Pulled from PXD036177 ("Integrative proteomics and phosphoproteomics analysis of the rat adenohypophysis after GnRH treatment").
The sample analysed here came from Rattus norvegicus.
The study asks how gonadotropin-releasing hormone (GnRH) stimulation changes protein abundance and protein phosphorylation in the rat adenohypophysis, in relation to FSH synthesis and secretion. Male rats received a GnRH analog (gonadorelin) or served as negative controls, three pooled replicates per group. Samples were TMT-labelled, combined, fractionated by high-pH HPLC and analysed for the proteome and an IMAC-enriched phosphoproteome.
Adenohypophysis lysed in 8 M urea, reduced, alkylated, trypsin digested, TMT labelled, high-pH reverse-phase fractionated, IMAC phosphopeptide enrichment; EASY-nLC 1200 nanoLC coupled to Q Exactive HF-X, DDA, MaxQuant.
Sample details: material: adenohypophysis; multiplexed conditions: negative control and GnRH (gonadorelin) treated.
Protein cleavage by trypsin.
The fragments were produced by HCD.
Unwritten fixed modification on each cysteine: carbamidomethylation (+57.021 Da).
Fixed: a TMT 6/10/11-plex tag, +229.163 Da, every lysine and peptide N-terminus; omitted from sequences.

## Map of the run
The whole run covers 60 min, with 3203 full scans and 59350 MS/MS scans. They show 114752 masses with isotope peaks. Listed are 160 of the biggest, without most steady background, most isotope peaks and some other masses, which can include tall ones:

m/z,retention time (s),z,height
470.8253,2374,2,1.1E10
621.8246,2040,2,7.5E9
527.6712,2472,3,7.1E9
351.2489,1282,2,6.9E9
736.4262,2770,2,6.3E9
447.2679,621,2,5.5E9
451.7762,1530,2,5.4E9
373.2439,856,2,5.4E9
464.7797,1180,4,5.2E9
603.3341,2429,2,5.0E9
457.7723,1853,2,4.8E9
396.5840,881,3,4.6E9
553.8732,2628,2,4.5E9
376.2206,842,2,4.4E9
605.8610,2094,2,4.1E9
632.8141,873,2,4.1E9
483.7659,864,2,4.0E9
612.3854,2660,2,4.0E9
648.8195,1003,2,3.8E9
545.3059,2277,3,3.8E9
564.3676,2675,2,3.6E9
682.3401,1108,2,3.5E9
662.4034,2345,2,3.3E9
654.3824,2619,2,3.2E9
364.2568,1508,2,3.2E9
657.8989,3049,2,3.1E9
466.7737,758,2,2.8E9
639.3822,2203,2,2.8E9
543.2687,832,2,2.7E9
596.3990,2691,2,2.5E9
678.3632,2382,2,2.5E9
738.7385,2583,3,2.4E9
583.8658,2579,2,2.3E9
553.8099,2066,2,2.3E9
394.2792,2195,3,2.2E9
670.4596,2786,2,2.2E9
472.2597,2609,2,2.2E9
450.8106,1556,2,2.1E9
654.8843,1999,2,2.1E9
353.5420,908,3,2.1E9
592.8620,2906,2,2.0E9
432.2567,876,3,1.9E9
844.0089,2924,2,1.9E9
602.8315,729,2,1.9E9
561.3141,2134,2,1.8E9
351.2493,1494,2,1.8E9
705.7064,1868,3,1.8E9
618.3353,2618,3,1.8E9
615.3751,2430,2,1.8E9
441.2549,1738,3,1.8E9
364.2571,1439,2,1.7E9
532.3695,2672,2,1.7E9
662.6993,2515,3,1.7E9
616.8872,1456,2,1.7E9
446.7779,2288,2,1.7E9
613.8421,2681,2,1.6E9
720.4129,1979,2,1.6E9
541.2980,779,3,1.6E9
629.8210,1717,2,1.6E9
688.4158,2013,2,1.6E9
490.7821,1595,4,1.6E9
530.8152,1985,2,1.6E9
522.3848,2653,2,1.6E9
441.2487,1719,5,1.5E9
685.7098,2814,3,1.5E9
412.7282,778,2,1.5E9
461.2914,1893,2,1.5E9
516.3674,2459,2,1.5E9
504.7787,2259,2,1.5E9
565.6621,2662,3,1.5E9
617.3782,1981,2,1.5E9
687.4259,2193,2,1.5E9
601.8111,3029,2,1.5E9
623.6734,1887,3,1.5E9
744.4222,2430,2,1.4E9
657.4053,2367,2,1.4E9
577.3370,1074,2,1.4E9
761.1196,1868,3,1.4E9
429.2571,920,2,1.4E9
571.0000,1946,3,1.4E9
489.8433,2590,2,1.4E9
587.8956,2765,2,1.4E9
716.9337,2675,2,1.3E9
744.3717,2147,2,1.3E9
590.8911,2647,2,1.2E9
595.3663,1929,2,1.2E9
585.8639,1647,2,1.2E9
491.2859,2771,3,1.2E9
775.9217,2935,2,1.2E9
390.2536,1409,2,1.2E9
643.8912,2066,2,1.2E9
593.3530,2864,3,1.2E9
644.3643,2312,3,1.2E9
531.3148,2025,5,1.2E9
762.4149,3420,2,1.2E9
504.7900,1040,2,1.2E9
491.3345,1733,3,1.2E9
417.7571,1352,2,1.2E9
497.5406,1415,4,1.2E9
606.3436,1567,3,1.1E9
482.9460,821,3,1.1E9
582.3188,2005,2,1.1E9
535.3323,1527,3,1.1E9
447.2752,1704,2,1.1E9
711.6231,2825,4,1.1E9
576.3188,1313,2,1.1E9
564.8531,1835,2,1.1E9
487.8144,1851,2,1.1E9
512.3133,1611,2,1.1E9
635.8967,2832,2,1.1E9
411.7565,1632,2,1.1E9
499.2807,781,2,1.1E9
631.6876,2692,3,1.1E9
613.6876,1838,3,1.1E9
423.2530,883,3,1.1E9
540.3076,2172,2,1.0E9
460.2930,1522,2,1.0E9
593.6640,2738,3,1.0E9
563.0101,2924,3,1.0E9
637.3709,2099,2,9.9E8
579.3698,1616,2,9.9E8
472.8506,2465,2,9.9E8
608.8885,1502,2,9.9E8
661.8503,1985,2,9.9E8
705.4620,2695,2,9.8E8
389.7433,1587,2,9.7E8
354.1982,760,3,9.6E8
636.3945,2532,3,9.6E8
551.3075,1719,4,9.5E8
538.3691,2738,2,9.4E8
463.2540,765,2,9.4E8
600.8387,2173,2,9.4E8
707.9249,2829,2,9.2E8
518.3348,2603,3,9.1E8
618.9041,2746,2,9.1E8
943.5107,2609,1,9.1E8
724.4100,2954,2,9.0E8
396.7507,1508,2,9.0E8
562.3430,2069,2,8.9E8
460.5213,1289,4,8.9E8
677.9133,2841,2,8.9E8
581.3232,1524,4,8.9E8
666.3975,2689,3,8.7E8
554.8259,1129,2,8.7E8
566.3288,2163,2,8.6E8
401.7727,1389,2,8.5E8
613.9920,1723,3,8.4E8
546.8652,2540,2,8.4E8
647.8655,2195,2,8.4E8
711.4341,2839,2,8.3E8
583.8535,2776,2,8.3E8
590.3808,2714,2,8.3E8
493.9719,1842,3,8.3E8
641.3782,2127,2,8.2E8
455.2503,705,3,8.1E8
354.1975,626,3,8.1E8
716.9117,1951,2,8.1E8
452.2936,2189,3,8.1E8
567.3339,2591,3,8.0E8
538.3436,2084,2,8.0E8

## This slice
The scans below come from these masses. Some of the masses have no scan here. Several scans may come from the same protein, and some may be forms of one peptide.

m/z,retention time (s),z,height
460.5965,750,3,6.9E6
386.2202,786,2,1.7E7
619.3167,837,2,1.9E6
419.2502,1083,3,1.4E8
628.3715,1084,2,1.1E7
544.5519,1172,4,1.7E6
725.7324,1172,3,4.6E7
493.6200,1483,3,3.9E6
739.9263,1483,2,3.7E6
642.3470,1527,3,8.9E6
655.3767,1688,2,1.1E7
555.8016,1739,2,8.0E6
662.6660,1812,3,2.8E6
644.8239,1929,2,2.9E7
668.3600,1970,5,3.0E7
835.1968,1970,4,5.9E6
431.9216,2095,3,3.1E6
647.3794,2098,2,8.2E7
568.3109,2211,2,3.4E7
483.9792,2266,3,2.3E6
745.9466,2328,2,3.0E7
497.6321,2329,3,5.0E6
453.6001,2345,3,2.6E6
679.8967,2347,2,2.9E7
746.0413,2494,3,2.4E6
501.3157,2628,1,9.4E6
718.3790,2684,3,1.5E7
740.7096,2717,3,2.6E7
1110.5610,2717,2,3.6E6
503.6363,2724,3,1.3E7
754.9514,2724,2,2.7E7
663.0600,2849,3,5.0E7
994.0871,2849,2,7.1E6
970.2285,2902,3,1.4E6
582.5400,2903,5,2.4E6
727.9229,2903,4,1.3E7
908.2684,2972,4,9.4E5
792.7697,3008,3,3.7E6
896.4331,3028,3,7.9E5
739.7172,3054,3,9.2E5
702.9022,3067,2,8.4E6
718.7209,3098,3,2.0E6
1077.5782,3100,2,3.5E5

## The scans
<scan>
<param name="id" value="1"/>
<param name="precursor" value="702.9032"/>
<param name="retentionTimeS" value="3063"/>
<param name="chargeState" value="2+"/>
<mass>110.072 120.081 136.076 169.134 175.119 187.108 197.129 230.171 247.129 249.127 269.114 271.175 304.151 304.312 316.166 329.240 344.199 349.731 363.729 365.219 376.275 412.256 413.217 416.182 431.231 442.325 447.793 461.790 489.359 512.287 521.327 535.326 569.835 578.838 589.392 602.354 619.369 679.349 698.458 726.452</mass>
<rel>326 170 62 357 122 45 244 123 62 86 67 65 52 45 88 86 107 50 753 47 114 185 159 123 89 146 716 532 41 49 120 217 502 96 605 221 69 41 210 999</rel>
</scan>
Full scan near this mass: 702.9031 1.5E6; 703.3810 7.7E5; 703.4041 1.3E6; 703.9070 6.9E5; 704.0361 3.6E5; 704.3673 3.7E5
Ion assignments:
726.452 → b4
589.392 → b3
461.790 → b6^2+
569.835 → b8-H2O^2+
169.134 → int PV-CO
110.072 → H immonium
197.129 → int PV
535.326 → b7^2+
698.458 → a4
412.256 → b5^2+
120.081 → F immonium
442.325 → b2
230.171 → intact tag
344.199 → int PVF
578.838 → b8^2+
431.231 → int PVFS
329.240 → b1
249.127 → y2
619.369 → b9-H2O^2+
187.108 → int SV
679.349 → y6
Call: VIFHPVFSVM
Match probability: 99%
Source protein: Platelet-activating factor acetylhydrolase IB subunit alpha (Pafah1b1, P63004)

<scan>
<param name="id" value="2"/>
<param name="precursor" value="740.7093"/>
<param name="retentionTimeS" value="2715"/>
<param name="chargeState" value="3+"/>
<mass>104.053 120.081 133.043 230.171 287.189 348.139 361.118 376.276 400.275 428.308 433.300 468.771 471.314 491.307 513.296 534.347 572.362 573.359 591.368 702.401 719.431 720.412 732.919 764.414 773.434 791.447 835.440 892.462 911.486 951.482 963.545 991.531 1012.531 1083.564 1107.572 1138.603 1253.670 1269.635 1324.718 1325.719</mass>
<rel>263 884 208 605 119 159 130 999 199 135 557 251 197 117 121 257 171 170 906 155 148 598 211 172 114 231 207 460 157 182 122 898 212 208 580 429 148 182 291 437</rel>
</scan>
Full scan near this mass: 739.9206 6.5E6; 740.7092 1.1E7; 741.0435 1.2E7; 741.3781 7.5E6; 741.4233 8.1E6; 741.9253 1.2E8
Ion assignments:
376.276 → y1
591.368 → b3
991.531 → b7
120.081 → F immonium
230.171 → intact tag
720.412 → b4
433.300 → y2
892.462 → b6
1138.603 → b8
104.053 → M immonium
534.347 → y3
791.447 → y6
133.043 → C(cam) immonium
835.440 → b5
951.482 → y7
1269.635 → b9
573.359 → b3-H2O
702.401 → b4-H2O
428.308 → b2
361.118 → int CAE
773.434 → y6-H2O
Call: VVYEN(deam)GVFMCAEGTGK
Match probability: 98%
Source protein: Dihydropyrimidinase-related protein 5 (Dpysl5, Q9JHU0)

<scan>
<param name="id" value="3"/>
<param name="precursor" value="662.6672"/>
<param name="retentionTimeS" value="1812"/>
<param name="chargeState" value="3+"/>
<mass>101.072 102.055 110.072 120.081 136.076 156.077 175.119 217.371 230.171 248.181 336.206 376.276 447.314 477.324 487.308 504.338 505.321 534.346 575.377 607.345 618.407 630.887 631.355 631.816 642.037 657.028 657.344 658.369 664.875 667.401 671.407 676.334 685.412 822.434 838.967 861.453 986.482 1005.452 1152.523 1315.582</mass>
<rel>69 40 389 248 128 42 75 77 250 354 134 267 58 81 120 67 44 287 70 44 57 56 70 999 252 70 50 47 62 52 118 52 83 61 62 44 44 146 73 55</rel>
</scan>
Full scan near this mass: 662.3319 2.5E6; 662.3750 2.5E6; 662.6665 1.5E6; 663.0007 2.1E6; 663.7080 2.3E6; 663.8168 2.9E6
Ion assignments:
110.072 → H immonium
534.346 → y3
376.276 → y1
230.171 → intact tag
120.081 → F immonium
1005.452 → b7
336.206 → y4^2+
136.076 → Y immonium
671.407 → y4
477.324 → y2
1152.523 → b8
1315.582 → b9
676.334 → b4
Call: NATCVDDFYHGTK
Match probability: 99%
Source protein: Dihydropyrimidinase-related protein 5 (Dpysl5, Q9JHU0)

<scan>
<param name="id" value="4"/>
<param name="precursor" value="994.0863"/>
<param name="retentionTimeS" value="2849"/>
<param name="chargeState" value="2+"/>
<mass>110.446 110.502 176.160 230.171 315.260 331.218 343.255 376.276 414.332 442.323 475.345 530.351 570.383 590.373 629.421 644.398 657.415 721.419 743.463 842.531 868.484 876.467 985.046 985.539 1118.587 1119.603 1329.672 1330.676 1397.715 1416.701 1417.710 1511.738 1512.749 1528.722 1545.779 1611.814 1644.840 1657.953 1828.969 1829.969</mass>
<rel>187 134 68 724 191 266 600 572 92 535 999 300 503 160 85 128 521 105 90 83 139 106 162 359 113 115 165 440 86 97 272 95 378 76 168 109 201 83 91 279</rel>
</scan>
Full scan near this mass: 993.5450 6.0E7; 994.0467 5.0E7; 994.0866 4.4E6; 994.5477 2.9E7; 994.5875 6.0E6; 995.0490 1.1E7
Ion assignments:
230.171 → intact tag
376.276 → y1
530.351 → y3
331.218 → b1
644.398 → y4
876.467 → b6
743.463 → y5
842.531 → y6
Call: TPYLGDVAVVVNPGK
Match probability: 99%
Source protein: Dihydropyrimidinase-related protein 5 (Dpysl5, Q9JHU0)

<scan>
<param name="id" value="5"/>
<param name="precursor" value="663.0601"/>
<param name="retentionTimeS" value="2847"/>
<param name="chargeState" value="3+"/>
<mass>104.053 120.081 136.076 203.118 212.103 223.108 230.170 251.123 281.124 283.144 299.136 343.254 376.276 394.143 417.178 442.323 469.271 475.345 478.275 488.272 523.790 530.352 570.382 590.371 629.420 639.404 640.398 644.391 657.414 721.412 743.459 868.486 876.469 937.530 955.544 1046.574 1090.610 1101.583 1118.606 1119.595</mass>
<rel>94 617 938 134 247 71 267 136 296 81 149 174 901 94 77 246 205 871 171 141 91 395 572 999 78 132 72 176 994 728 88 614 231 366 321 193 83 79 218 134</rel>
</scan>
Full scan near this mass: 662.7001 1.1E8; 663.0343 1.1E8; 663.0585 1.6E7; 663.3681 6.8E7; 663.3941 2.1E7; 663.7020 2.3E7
Same neutral mass as scan 4, in a different charge state and at about the same time. The peaks in common include scan 4's b6, y1, y3, y4 and y5.
Ion assignments:
136.076 → Y immonium
376.276 → y1
530.352 → y3
230.170 → intact tag
876.469 → b6
1046.574 → b8
644.391 → y4
743.459 → y5
Call: TPYLGDVAVVVNPGK
Match probability: 90%
Source protein: Dihydropyrimidinase-related protein 5 (Dpysl5, Q9JHU0)

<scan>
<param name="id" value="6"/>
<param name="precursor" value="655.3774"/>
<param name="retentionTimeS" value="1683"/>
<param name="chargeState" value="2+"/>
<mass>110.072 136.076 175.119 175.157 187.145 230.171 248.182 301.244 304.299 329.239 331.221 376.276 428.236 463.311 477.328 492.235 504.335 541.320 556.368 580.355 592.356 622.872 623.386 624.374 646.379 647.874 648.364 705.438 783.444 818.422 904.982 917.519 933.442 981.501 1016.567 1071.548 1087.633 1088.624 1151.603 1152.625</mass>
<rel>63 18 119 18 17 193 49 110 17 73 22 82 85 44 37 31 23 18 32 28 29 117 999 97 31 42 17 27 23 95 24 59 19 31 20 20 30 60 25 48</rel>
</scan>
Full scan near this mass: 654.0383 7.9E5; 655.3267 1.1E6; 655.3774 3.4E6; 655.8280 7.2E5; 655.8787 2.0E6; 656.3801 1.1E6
Ion assignments:
230.171 → intact tag
301.244 → a1
376.276 → y1
329.239 → b1
917.519 → y6-CH4SO
463.311 → y2
646.379 → prec-H2O^2+
981.501 → y6
592.356 → y3
705.438 → y4
783.444 → b5-CH4SO
541.320 → b3-CH4SO
Call: VM(ox)ELESK
Match probability: 90%
Source protein: Platelet-activating factor acetylhydrolase IB subunit alpha (Pafah1b1, P63004)

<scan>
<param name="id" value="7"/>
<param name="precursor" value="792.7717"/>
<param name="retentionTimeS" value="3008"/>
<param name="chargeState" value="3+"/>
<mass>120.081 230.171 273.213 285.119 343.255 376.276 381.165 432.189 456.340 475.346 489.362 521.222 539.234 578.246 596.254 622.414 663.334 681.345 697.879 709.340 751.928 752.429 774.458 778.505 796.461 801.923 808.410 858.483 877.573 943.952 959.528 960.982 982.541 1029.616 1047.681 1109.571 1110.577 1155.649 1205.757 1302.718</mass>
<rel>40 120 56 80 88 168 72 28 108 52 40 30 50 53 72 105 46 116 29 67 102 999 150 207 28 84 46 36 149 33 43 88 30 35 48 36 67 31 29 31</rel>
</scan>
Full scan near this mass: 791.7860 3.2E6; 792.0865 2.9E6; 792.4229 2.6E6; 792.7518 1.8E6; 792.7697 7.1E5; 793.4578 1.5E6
Ion assignments: none made
Call: none found

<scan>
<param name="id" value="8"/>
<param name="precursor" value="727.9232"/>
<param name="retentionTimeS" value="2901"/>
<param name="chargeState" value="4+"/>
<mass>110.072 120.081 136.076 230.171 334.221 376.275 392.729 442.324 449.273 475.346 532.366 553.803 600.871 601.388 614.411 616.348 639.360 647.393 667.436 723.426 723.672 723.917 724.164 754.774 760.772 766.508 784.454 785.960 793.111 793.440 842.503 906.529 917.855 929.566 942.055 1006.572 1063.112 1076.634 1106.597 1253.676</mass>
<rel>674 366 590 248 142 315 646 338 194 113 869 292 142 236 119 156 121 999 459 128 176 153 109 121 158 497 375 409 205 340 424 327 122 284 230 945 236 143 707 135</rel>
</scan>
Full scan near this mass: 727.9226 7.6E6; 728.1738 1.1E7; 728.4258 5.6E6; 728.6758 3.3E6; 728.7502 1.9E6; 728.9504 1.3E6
Ion assignments:
647.393 → y4
1006.572 → b13^2+
532.366 → y3
110.072 → H immonium
392.729 → y5^2+
842.503 → b10^2+
785.960 → b9^2+
784.454 → y5
793.440 → b16^3+ isotope
906.529 → b11^2+
376.275 → y1
230.171 → intact tag
1063.112 → b14^2+
942.055 → b12^2+
793.111 → b16^3+
449.273 → y6^2+
723.672 → prec-NH3^4+
723.917 → prec-NH3^4+ isotope
600.871 → b6^2+
723.426 → prec-H2O^4+
754.774 → b15^3+
475.346 → y2
724.164 → prec-NH3^4+ 2nd isotope
Call: EIEELKQELIQAEIHN(deam)GVK
Match probability: 99%
Source protein: Aminoacyl tRNA synthetase complex-interacting multifunctional protein 1 (Aimp1, Q4G079)

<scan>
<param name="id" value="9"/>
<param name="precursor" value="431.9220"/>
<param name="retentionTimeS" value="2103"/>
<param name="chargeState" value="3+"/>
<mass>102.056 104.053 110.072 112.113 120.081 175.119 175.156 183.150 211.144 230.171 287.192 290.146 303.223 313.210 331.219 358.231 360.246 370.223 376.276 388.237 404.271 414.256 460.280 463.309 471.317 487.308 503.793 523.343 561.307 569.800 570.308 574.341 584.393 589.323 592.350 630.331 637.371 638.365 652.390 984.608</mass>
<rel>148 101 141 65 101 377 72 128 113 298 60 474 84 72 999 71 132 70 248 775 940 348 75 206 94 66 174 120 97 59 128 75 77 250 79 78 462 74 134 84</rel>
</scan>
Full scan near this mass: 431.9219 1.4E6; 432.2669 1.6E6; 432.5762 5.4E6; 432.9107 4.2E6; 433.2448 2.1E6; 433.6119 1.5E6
Relative to scan 6, the neutral mass is about 16.00 Da lighter. Recurring here: scan 6's y1, y2 and y3.
Ion assignments:
230.171 → intact tag
589.323 → b3
376.276 → y1
463.309 → y2
102.056 → E immonium
104.053 → M immonium
592.350 → y3
574.341 → y3-H2O
460.280 → b2
Call: VMELESK
Match probability: 90%
Source protein: Platelet-activating factor acetylhydrolase IB subunit alpha (Pafah1b1, P63004)

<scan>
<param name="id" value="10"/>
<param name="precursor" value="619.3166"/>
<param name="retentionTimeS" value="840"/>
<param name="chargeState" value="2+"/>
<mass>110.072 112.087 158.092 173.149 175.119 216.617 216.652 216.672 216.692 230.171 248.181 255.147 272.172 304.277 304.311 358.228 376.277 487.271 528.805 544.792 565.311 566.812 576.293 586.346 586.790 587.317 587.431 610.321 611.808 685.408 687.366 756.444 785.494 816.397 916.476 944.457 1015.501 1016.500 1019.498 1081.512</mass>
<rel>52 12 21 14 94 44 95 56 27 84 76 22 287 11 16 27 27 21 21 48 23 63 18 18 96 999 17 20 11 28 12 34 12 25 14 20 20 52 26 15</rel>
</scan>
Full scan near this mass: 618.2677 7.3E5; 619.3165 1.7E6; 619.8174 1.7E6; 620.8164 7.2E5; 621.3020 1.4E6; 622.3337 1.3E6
Ion assignments:
587.317 → prec-CH4SO^2+
175.119 → y1
230.171 → intact tag
756.444 → b5
685.408 → b4
358.228 → b1
487.271 → b2
158.092 → y1-NH3
586.346 → b3
916.476 → b6
112.087 → R-NH3 immonium
Call: QEVVACM(ox)R
Match probability: 90%
Source protein: a variant or close relative of SWI/SNF-related matrix-associated actin-dependent regulator of chromatin subfamily A member 4 (Smarca4, Q8K1P7)

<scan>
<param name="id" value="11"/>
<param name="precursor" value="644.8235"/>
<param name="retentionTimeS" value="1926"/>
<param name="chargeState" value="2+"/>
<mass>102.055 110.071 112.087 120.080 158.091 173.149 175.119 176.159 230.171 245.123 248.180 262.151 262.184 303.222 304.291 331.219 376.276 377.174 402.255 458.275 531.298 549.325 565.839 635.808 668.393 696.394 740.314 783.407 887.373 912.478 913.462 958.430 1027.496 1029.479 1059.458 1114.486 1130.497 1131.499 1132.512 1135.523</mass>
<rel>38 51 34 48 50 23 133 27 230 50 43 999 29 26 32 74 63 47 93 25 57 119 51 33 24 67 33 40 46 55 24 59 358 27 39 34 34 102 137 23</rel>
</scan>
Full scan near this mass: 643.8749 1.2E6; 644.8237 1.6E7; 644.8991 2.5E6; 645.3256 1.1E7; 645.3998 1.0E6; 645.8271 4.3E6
Ion assignments:
262.151 → y2
1027.496 → b7
230.171 → intact tag
175.119 → y1
549.325 → b3
402.255 → b2
331.219 → b1
696.394 → b4
958.430 → y8
245.123 → y2-NH3
158.091 → y1-NH3
120.080 → F immonium
102.055 → E immonium
112.087 → R-NH3 immonium
303.222 → a1
Call: TAFFSEDSR
Match probability: 99%
Source protein: Cadherin-1 (Cdh1, Q9R0T4)

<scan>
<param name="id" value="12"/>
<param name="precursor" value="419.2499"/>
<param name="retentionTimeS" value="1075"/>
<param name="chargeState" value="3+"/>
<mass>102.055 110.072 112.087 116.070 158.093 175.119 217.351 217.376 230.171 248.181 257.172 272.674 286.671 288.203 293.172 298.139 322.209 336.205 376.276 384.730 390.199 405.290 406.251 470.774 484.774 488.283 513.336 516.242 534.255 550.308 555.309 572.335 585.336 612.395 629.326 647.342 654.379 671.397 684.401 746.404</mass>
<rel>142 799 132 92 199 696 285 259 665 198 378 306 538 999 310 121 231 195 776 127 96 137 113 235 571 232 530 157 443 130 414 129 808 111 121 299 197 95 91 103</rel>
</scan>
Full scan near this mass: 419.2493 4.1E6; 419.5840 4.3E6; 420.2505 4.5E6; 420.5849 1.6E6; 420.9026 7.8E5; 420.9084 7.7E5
Ion assignments:
288.203 → y2
585.336 → y5
175.119 → y1
230.171 → intact tag
484.774 → b7^2+
286.671 → b3^2+
555.309 → b3-NH3
293.172 → y5^2+
488.283 → y4
158.093 → y1-NH3
654.379 → b4-NH3
336.205 → b4^2+
102.055 → E immonium
112.087 → R-NH3 immonium
572.335 → b3
384.730 → b5^2+
298.139 → int PAE
671.397 → b4
684.401 → y6
Call: RGEVPAELR
Match probability: 99%
Source protein: NSFL1 cofactor p47 (Nsfl1c, O35987)

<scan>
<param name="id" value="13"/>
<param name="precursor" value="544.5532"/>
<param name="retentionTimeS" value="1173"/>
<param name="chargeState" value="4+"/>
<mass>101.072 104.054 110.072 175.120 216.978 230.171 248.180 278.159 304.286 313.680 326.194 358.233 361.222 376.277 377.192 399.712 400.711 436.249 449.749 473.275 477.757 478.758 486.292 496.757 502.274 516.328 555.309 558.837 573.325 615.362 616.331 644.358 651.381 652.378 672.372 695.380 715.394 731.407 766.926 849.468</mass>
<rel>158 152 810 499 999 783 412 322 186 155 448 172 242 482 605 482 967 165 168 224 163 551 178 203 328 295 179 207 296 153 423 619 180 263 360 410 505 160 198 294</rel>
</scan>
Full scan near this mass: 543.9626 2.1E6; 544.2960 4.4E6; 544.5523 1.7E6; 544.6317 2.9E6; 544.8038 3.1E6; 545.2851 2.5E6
Ion assignments:
230.171 → intact tag
644.358 → b4
715.394 → b5
175.120 → y1
695.380 → y11^2+
672.372 → y6
573.325 → b3
361.222 → y3
558.837 → y8^2+
555.309 → b3-H2O
486.292 → b2
358.233 → b1
101.072 → Q immonium
Call: QQSAAASADSKPVDVSR
Match probability: 99%
Source protein: Aminoacyl tRNA synthetase complex-interacting multifunctional protein 1 (Aimp1, Q4G079)

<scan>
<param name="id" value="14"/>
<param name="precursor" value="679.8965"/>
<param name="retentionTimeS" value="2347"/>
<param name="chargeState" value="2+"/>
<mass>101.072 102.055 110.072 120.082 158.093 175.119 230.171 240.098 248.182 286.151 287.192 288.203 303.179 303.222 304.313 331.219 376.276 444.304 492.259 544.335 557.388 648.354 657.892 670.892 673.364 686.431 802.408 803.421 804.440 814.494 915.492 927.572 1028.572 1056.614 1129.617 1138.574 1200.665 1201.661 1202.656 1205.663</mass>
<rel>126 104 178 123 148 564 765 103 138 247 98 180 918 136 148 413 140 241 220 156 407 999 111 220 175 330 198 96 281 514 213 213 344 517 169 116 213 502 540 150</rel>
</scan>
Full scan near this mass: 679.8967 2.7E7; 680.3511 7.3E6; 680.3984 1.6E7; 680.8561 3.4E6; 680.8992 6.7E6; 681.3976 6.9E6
Ion assignments:
303.179 → y2
230.171 → intact tag
175.119 → y1
1056.614 → b7
814.494 → b5
331.219 → b1
557.388 → b3
1028.572 → y8
686.431 → b4
286.151 → y2-NH3
444.304 → b2
670.892 → prec-H2O^2+
915.492 → y7
927.572 → b6
802.408 → y6
673.364 → y5
158.093 → y1-NH3
303.222 → a1
101.072 → Q immonium
102.055 → E immonium
Call: TLIEQIEQR
Match probability: 99%
Source protein: Conserved oligomeric Golgi complex subunit 3 (Cog3, A0ABK0LEZ8)

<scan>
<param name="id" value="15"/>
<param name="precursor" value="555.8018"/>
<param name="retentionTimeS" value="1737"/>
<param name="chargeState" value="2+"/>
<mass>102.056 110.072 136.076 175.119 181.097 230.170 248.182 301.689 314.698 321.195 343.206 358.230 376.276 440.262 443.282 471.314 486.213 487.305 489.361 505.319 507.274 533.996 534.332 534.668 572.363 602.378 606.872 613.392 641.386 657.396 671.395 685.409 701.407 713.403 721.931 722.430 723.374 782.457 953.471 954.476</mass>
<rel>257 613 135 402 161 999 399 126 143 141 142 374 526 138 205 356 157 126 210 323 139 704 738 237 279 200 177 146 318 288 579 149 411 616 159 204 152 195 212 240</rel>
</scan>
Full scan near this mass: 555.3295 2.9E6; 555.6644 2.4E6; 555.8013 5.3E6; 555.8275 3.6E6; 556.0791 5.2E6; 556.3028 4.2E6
Ion assignments:
230.170 → intact tag
175.119 → y1
723.374 → b4
Call: NMFTVNR
Match probability: 60%
Other possibilities: NYIAMNR (confidence 5%)
Source protein: Cadherin-1 (Cdh1, Q9R0T4), if the peptide is right

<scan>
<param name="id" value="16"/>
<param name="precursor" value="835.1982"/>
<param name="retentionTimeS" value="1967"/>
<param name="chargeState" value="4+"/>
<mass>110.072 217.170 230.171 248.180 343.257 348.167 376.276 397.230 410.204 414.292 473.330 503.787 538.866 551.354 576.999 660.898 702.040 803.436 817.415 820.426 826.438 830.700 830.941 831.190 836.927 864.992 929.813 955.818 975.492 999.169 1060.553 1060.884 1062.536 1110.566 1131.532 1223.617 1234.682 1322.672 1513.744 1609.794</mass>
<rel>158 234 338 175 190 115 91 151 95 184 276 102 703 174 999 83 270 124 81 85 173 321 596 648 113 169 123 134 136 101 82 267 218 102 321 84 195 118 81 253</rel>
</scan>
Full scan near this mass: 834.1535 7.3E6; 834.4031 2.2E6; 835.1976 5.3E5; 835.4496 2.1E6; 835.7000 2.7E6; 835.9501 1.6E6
Ion assignments:
576.999 → y10^3+
538.866 → y5^2+
831.190 → prec-NH3^4+ isotope
830.941 → prec-NH3^4+
230.171 → intact tag
830.700 → prec-H2O^4+
1131.532 → b18^2+
473.330 → y2
702.040 → y13^3+
1609.794 → b13
1234.682 → b10
343.257 → b1
414.292 → b2
551.354 → b3
864.992 → y10^2+
110.072 → H immonium
397.230 → b6^2+
975.492 → y21^3+
955.818 → b21^3+
929.813 → y20^3+
503.787 → b8^2+
999.169 → y22^3+
376.276 → y1
1223.617 → y16^2+
660.898 → y7^2+
Call: LAHGGQVNLDMEDHRDEDFVKPK
Match probability: 99%
Source protein: NSFL1 cofactor p47 (Nsfl1c, O35987)

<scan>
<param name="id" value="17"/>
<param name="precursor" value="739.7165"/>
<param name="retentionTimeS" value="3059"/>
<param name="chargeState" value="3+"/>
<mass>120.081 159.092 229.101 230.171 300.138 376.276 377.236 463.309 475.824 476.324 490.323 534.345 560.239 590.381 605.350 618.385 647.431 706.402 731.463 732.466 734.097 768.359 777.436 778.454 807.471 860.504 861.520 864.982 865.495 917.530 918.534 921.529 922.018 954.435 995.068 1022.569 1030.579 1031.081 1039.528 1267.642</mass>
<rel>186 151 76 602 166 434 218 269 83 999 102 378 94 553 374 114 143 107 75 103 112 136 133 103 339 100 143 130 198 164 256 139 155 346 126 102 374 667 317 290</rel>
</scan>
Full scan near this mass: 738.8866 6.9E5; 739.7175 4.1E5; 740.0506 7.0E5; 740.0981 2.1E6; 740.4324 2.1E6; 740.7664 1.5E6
Ion assignments:
230.171 → intact tag
376.276 → y1
534.345 → y3
954.435 → b5
463.309 → y2
865.495 → y6
300.138 → int PMA
159.092 → W immonium
647.431 → y4
768.359 → b4
Call: YCNTWPMAVSMLASK
Match probability: 99%
Source protein: Sorbitol dehydrogenase (Sord, P27867)

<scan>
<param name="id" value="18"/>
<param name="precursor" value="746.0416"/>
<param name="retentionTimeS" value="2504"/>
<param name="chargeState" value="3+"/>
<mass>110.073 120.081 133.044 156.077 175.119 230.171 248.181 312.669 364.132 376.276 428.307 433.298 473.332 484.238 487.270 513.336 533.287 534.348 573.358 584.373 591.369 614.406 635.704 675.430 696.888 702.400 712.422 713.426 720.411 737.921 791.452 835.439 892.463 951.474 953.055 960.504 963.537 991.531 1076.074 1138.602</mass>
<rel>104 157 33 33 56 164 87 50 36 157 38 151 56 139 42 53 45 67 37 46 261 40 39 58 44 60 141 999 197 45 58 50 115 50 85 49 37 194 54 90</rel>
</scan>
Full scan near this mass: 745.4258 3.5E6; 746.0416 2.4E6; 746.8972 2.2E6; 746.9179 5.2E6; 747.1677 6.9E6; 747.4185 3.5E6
Compared with scan 2, the neutral mass is about 16.00 Da heavier. Shared peaks include scan 2's b6, b7, b8, y1, y2, y3, y6 and y7.
Ion assignments:
591.369 → b3
720.411 → b4
991.531 → b7
230.171 → intact tag
376.276 → y1
120.081 → F immonium
433.298 → y2
892.463 → b6
1138.602 → b8
534.348 → y3
702.400 → b4-H2O
791.452 → y6
951.474 → y7
835.439 → b5
428.307 → b2
963.537 → a7
573.358 → b3-H2O
133.044 → C(cam) immonium
Call: VVYEN(deam)GVFM(ox)CAEGTGK
Match probability: 95%
Source protein: Dihydropyrimidinase-related protein 5 (Dpysl5, Q9JHU0)

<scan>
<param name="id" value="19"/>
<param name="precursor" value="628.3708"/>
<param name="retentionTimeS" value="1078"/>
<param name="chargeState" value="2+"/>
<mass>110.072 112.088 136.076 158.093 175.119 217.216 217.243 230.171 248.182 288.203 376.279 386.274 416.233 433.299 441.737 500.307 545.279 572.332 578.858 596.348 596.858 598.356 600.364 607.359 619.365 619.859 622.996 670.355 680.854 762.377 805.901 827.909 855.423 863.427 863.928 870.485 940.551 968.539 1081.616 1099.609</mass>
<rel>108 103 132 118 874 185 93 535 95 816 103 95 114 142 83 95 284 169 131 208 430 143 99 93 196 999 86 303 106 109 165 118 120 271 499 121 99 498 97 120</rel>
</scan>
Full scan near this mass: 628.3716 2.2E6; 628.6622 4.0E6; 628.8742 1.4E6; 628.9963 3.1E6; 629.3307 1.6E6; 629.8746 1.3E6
The same neutral mass as scan 12, at another charge and at about the same time. Shared peaks include that scan's b3, y1 and y2.
Ion assignments:
619.859 → prec-NH3^2+
175.119 → y1
288.203 → y2
230.171 → intact tag
968.539 → b7
619.365 → prec-H2O^2+
572.332 → b3
870.485 → y8
158.093 → y1-NH3
112.088 → R-NH3 immonium
1081.616 → b8
386.274 → b1
Call: RGEVPAELR
Match probability: 95%
Source protein: NSFL1 cofactor p47 (Nsfl1c, O35987)

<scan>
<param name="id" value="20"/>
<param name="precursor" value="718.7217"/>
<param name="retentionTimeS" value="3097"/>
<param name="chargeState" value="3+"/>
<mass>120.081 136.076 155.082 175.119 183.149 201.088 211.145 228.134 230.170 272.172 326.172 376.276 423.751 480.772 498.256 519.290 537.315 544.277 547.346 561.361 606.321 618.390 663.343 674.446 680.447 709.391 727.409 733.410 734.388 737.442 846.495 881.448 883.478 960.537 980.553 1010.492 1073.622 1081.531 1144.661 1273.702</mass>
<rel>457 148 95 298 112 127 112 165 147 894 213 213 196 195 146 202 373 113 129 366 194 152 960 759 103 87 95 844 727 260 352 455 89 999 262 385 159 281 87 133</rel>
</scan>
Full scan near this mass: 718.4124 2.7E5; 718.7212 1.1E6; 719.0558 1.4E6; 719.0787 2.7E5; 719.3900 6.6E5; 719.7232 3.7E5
Ion assignments:
960.537 → b7
663.343 → y7
733.410 → b5
120.081 → F immonium
881.448 → y9
1010.492 → y10
846.495 → b6
175.119 → y1
1081.531 → y11
519.290 → y5
606.321 → y6
228.134 → int LN
1073.622 → b8
230.170 → intact tag
1273.702 → b10
547.346 → b3
201.088 → int AE
1144.661 → b9
Call: LGFADLNLAEFAGSGSTVR
Match probability: 99%
Source protein: Estrogen-induced osteoclastogenesis regulator 1 (Eeig1, M0RAC2)
Likely also present: AFLIPLDSSPGVVLQDPR, charge 3, m/z 718.41; its peaks: y2 272.172, b3 561.361, b4 674.446, y6 727.409, y9 980.553

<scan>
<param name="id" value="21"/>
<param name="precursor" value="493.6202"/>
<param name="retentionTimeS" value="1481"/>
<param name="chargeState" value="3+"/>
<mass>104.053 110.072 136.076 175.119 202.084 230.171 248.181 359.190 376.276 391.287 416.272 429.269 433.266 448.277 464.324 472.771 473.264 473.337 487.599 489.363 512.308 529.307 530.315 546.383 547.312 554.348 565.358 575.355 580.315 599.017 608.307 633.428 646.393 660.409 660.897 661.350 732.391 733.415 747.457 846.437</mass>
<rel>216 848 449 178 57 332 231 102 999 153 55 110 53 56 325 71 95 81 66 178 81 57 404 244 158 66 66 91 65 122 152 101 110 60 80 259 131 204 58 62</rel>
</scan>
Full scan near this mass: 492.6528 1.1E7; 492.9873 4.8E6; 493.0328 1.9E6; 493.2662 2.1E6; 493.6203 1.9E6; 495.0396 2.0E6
Ion assignments:
376.276 → y1
530.315 → b3
230.171 → intact tag
661.350 → b4
546.383 → y3
104.053 → M immonium
489.363 → y2
732.391 → b5
429.269 → b2
512.308 → b3-H2O
846.437 → b6
747.457 → y5
Call: AQTMANSGIK
Match probability: 99%
Source protein: Aminoacyl tRNA synthetase complex-interacting multifunctional protein 1 (Aimp1, Q4G079)

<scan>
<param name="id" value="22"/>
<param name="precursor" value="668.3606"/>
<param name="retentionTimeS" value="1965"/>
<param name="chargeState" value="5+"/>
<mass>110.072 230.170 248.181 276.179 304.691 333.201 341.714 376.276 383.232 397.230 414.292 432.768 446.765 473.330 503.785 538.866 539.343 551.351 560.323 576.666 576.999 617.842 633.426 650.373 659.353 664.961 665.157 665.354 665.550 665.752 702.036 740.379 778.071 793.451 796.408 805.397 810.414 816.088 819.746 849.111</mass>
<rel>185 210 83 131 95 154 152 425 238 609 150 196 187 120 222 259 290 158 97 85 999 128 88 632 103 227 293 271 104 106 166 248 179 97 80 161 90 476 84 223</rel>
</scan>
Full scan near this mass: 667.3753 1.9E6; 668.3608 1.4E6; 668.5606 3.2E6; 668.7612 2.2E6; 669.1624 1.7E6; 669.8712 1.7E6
Same neutral mass as scan 16, at another charge and at about the same time. The peaks in common include scan 16's b3, b6^2+, b8^2+, y1, y2, y5^2+, y10^3+ and y13^3+.
Ion assignments:
576.999 → y10^3+
397.230 → b6^2+
816.088 → y16^3+
376.276 → y1
538.866 → y5^2+
740.379 → y14^3+
849.111 → y17^3+
503.785 → b8^2+
230.170 → intact tag
446.765 → b7^2+
110.072 → H immonium
778.071 → y15^3+
702.036 → y13^3+
805.397 → b13^2+
551.351 → b3
333.201 → b5^2+
414.292 → b2
276.179 → b3^2+
617.842 → b10^2+
473.330 → y2
560.323 → b9^2+
793.451 → b6
304.691 → b4^2+
Call: LAHGGQVNLDMEDHRDEDFVKPK
Match probability: 99%
Source protein: NSFL1 cofactor p47 (Nsfl1c, O35987)

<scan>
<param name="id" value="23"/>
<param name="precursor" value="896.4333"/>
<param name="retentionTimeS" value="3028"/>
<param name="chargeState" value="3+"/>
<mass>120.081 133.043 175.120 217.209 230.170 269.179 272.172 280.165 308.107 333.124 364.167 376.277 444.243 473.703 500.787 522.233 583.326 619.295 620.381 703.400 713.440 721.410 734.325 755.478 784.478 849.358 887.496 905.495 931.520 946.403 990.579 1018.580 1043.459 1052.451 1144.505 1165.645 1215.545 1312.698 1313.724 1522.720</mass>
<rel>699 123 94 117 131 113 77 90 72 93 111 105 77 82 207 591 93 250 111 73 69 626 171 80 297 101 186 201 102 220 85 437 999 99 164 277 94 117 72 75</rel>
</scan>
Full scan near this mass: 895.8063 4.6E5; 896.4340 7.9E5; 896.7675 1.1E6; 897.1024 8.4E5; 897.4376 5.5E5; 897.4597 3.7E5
Ion assignments:
1043.459 → y9
120.081 → F immonium
721.410 → b4
522.233 → y9^2+
1018.580 → b7
1165.645 → b8
619.295 → y5
946.403 → y8
905.495 → b6
887.496 → b6-H2O
734.325 → y6
1144.505 → y10
230.170 → intact tag
133.043 → C(cam) immonium
1312.698 → b9
849.358 → y7
1215.545 → y11
175.120 → y1
333.124 → int CAT
990.579 → a7
473.703 → y8^2+
703.400 → b4-H2O
308.107 → int FC
Call: YNLTPSIFFCATPPDDGNLCR
Match probability: 99%
Source protein: Sorbitol dehydrogenase (Sord, P27867)

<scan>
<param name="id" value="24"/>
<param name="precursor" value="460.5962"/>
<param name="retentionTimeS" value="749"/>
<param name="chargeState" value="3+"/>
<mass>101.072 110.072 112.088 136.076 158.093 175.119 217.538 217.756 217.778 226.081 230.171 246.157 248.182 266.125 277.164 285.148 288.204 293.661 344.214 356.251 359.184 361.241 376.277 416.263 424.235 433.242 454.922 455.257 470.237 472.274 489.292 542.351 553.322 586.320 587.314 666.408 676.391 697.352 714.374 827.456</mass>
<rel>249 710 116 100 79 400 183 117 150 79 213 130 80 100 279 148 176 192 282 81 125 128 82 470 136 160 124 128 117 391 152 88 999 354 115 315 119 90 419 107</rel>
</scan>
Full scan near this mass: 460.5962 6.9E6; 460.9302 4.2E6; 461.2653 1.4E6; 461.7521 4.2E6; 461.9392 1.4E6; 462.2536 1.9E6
Ion assignments:
553.322 → y4
110.072 → H immonium
416.263 → y3
714.374 → b4
175.119 → y1
472.274 → b2
586.320 → b3
666.408 → y5
344.214 → b1
277.164 → y4^2+
101.072 → Q immonium
230.171 → intact tag
288.204 → y2
455.257 → prec-NH3^3+ isotope
454.922 → prec-NH3^3+
112.088 → R-NH3 immonium
827.456 → b5
266.125 → int HQ
697.352 → b4-NH3
158.093 → y1-NH3
Call: NQNQLHQLR
Match probability: 99%
Source protein: SWI/SNF-related matrix-associated actin-dependent regulator of chromatin subfamily A member 4 (Smarca4, Q8K1P7)

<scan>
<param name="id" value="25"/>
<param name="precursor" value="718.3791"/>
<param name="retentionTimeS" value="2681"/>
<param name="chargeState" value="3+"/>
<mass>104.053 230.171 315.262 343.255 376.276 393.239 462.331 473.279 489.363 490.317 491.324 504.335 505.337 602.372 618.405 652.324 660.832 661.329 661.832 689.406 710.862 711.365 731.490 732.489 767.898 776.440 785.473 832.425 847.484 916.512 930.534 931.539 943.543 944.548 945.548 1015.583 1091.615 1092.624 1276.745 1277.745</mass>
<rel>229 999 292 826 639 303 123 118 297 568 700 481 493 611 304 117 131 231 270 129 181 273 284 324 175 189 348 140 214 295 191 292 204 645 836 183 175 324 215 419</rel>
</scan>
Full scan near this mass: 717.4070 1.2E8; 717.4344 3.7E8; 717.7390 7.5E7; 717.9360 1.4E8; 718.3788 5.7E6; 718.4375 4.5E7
Ion assignments:
230.171 → intact tag
376.276 → y1
602.372 → y3
785.473 → b6
916.512 → b7
104.053 → M immonium
776.440 → y5
1015.583 → b8
689.406 → y4
Call: GVLSQAMVMCASSPEK
Match probability: 99%
Source protein: Aminoacyl tRNA synthetase complex-interacting multifunctional protein 1 (Aimp1, Q4G079)

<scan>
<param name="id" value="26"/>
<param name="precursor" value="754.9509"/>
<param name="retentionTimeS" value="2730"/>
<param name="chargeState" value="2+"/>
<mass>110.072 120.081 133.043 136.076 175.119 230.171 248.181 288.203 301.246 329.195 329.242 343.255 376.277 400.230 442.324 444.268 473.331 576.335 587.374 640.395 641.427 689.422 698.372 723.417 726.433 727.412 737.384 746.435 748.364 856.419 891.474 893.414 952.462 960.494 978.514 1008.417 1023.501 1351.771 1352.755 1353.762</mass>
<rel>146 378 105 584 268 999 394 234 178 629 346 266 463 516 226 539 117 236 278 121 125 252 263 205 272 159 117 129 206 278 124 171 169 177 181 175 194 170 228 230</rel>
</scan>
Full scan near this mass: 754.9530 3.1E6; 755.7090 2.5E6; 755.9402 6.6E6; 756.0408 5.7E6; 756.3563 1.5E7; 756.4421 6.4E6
Ion assignments:
230.171 → intact tag
376.277 → y1
120.081 → F immonium
329.242 → b1
587.374 → y3
442.324 → b2
301.246 → a1
746.435 → prec-NH3^2+
Call: VLMTTFPNK
Match probability: 95%
Source protein: NSFL1 cofactor p47 (Nsfl1c, O35987)

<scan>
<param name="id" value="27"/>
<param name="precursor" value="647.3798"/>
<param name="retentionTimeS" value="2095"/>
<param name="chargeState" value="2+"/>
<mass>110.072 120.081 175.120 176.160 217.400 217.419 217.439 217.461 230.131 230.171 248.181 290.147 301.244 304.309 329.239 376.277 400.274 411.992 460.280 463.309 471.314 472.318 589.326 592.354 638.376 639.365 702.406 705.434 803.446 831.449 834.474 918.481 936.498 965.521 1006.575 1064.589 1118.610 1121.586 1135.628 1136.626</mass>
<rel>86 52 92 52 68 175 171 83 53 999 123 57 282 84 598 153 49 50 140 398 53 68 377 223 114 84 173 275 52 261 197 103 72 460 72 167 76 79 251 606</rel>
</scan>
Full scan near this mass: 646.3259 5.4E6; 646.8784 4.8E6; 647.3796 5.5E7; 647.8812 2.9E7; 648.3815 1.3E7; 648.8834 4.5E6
Same neutral mass as scan 9, at another charge and at about the same time. Recurring here: scan 9's b2, b3, y1, y2 and y3.
Ion assignments:
230.171 → intact tag
329.239 → b1
965.521 → y6
463.309 → y2
589.326 → b3
301.244 → a1
705.434 → y4
831.449 → b5
592.354 → y3
834.474 → y5
702.406 → b4
376.277 → y1
460.280 → b2
638.376 → prec-H2O^2+
918.481 → b6
Call: VMELESK
Match probability: 99%
Source protein: Platelet-activating factor acetylhydrolase IB subunit alpha (Pafah1b1, P63004)

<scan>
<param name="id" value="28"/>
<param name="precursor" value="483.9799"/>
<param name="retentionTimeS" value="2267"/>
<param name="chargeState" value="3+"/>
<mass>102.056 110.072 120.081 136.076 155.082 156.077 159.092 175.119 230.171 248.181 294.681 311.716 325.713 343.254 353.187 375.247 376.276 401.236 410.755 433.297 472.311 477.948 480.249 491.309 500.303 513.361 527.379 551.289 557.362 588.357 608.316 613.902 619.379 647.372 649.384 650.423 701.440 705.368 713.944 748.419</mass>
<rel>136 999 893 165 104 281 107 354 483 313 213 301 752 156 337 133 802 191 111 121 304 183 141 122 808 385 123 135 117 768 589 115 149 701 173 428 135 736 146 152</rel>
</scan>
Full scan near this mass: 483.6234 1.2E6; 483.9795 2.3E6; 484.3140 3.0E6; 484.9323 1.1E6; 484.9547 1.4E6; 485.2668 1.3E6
Ion assignments:
110.072 → H immonium
376.276 → y1
588.357 → y3
325.713 → b4^2+
230.171 → intact tag
650.423 → b4
513.361 → b3
294.681 → y3^2+
343.254 → b1
701.440 → y4
375.247 → b5^2+
491.309 → y2
Call: IIGHVLPDK
Match probability: 99%
Source protein: Dihydropyrimidinase-related protein 5 (Dpysl5, Q9JHU0)

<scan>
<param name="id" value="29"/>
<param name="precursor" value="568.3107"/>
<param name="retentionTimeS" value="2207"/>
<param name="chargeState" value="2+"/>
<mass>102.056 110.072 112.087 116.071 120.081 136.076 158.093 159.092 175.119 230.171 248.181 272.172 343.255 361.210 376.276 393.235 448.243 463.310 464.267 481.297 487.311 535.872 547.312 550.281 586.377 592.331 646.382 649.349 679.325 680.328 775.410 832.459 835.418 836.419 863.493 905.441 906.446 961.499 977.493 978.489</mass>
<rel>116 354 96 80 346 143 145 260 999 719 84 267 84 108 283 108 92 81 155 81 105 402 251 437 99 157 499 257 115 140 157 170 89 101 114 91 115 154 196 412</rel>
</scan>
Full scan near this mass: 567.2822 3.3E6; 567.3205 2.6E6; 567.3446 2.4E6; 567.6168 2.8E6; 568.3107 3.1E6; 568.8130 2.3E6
Ion assignments:
175.119 → y1
230.171 → intact tag
646.382 → b4
159.092 → W immonium
547.312 → b3
832.459 → b5
775.410 → y6
961.499 → b6
158.093 → y1-NH3
102.056 → E immonium
361.210 → b1
112.087 → R-NH3 immonium
448.243 → b2
Call: MSVVWER
Match probability: 99%
Source protein: Dihydropyrimidinase-related protein 5 (Dpysl5, Q9JHU0)
Likely also present: YAQGADSVEPMFR, charge 3, m/z 567.28; its peaks: y4 550.281, b3 592.331, b4 649.349, y5 679.325, b6 835.418

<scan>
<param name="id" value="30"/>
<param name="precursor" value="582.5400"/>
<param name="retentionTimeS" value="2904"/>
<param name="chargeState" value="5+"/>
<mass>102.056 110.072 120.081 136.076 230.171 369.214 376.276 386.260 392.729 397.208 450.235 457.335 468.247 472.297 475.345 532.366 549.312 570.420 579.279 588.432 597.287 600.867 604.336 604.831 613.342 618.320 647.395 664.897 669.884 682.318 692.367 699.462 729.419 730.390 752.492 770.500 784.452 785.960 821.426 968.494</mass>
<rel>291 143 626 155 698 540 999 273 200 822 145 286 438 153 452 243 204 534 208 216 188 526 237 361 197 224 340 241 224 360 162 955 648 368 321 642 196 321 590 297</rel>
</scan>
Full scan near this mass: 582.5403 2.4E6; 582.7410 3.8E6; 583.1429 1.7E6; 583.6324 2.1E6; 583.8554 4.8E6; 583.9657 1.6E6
Same neutral mass as scan 8, at another charge and at about the same time. Shared peaks include scan 8's b6^2+, b9^2+, y1, y2, y3, y4, y5 and y5^2+.
Ion assignments:
376.276 → y1
230.171 → intact tag
729.419 → b8^2+
600.867 → b6^2+
475.345 → y2
730.390 → b4
604.831 → y9-NH3^2+
647.395 → y4
785.960 → b9^2+
102.056 → E immonium
457.335 → y2-H2O
532.366 → y3
664.897 → b7^2+
604.336 → y9-H2O^2+
669.884 → y10^2+
549.312 → y8^2+
392.729 → y5^2+
613.342 → y9^2+
784.452 → y5
472.297 → b2
110.072 → H immonium
Call: EIEELKQELIQAEIHN(deam)GVK
Match probability: 99%
Source protein: Aminoacyl tRNA synthetase complex-interacting multifunctional protein 1 (Aimp1, Q4G079)

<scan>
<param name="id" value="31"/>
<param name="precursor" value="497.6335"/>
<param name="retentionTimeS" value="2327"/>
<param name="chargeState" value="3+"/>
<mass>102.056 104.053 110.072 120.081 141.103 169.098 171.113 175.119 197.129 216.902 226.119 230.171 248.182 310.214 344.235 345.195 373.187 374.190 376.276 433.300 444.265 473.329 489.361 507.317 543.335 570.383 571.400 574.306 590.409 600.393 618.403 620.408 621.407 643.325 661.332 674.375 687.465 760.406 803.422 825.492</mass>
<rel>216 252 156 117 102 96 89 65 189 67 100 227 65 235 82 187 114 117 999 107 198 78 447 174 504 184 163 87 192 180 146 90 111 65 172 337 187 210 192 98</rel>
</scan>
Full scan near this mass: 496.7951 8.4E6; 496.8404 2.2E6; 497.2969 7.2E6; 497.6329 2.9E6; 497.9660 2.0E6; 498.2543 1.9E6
Ion assignments:
376.276 → y1
489.361 → y2
230.171 → intact tag
102.056 → E immonium
760.406 → b5
600.393 → y3-H2O
661.332 → b4
618.403 → y3
574.306 → b3
643.325 → b4-H2O
Call: QTDSVLELK
Match probability: 98%
Source protein: Conserved oligomeric Golgi complex subunit 3 (Cog3, A0ABK0LEZ8)

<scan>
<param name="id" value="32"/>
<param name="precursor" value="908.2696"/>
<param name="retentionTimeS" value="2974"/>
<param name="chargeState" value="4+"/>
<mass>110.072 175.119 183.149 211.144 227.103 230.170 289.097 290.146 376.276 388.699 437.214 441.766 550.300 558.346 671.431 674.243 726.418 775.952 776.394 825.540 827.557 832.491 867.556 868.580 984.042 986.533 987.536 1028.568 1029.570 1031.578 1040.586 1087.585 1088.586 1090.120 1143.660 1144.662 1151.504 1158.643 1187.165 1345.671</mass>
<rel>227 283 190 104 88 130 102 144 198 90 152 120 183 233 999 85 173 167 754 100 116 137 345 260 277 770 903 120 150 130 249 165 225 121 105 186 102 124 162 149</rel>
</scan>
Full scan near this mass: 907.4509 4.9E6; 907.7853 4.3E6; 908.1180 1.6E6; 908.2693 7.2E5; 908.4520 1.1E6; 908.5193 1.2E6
Ion assignments:
984.042 → y13^2+
1040.586 → y14^2+
110.072 → H immonium
376.276 → y1
1144.662 → b10
726.418 → b13^2+
775.952 → b14^2+
1187.165 → y17^2+
832.491 → b15^2+
230.170 → intact tag
1031.578 → b9
1158.643 → y16^2+
1090.120 → y15^2+
Call: AALVGGTTMIIGHVLPDKETSLVEAYEK
Match probability: 90%
Source protein: Dihydropyrimidinase-related protein 5 (Dpysl5, Q9JHU0)

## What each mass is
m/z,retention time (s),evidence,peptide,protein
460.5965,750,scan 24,NQNQLHQLR,Smarca4
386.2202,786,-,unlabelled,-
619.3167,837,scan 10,QEVVACM(ox)R,a variant or close relative of Smarca4
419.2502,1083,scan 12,RGEVPAELR,Nsfl1c
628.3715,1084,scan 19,RGEVPAELR,Nsfl1c
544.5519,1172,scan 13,QQSAAASADSKPVDVSR,Aimp1
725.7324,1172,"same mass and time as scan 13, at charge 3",QQSAAASADSKPVDVSR,Aimp1
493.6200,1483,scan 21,AQTMANSGIK,Aimp1
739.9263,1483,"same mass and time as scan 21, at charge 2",AQTMANSGIK,Aimp1
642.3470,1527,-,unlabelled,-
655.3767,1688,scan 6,VM(ox)ELESK,Pafah1b1
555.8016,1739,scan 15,NMFTVNR (uncertain),"Cdh1, if the peptide is right"
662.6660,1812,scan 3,NATCVDDFYHGTK,Dpysl5
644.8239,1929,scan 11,TAFFSEDSR,Cdh1
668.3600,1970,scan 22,LAHGGQVNLDMEDHRDEDFVKPK,Nsfl1c
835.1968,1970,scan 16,LAHGGQVNLDMEDHRDEDFVKPK,Nsfl1c
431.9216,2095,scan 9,VMELESK,Pafah1b1
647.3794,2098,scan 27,VMELESK,Pafah1b1
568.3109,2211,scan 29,MSVVWER,Dpysl5
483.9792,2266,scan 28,IIGHVLPDK,Dpysl5
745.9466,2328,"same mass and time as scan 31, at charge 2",QTDSVLELK,Cog3
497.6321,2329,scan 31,QTDSVLELK,Cog3
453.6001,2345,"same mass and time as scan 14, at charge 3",TLIEQIEQR,Cog3
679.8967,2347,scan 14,TLIEQIEQR,Cog3
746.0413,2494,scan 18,VVYEN(deam)GVFM(ox)CAEGTGK,Dpysl5
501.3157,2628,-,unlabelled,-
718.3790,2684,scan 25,GVLSQAMVMCASSPEK,Aimp1
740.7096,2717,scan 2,VVYEN(deam)GVFMCAEGTGK,Dpysl5
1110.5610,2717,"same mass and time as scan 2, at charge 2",VVYEN(deam)GVFMCAEGTGK,Dpysl5
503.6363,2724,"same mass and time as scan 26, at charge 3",VLMTTFPNK,Nsfl1c
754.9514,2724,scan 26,VLMTTFPNK,Nsfl1c
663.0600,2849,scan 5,TPYLGDVAVVVNPGK,Dpysl5
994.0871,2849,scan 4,TPYLGDVAVVVNPGK,Dpysl5
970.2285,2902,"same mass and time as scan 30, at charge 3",EIEELKQELIQAEIHN(deam)GVK,Aimp1
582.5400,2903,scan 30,EIEELKQELIQAEIHN(deam)GVK,Aimp1
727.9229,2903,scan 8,EIEELKQELIQAEIHN(deam)GVK,Aimp1
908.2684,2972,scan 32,AALVGGTTMIIGHVLPDKETSLVEAYEK,Dpysl5
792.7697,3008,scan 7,unlabelled,-
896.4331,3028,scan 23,YNLTPSIFFCATPPDDGNLCR,Sord
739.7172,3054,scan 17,YCNTWPMAVSMLASK,Sord
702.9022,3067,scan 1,VIFHPVFSVM,Pafah1b1
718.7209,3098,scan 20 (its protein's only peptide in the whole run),LGFADLNLAEFAGSGSTVR,Eeig1 (rests on one peptide)
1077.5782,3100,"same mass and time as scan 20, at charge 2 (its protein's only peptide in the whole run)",LGFADLNLAEFAGSGSTVR,Eeig1 (rests on one peptide)

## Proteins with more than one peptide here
- Scans 1, 6, 9 and 27: 2 peptides of Platelet-activating factor acetylhydrolase IB subunit alpha (Pafah1b1, P63004). These scans cover residues 65-71 and 114-123 of its 410 residues.
- Scans 2, 3, 4, 5, 18, 28, 29 and 32: 6 peptides of Dihydropyrimidinase-related protein 5 (Dpysl5, Q9JHU0). These scans cover residues 75-115, 355-361, 445-460 and 490-504 of its 564 residues.
- Scans 8, 13, 21, 25 and 30: 4 peptides of Aminoacyl tRNA synthetase complex-interacting multifunctional protein 1 (Aimp1, Q4G079). These scans cover residues 73-91, 147-163, 229-244 and 312-321 of its 321 residues.
- Scans 10 and 24: 2 peptides of SWI/SNF-related matrix-associated actin-dependent regulator of chromatin subfamily A member 4 (Smarca4, Q8K1P7) or of its close relatives.
- Scans 12, 16, 19, 22 and 26: 3 peptides of NSFL1 cofactor p47 (Nsfl1c, O35987). These scans cover residues 215-223, 225-247 and 338-346 of its 370 residues.
- Scans 14 and 31: 2 peptides of Conserved oligomeric Golgi complex subunit 3 (Cog3, A0ABK0LEZ8). These scans cover residues 105-113 and 375-383 of its 887 residues.
- Scans 17 and 23: 2 peptides of Sorbitol dehydrogenase (Sord, P27867). These scans cover residues 111-131 and 300-314 of its 357 residues.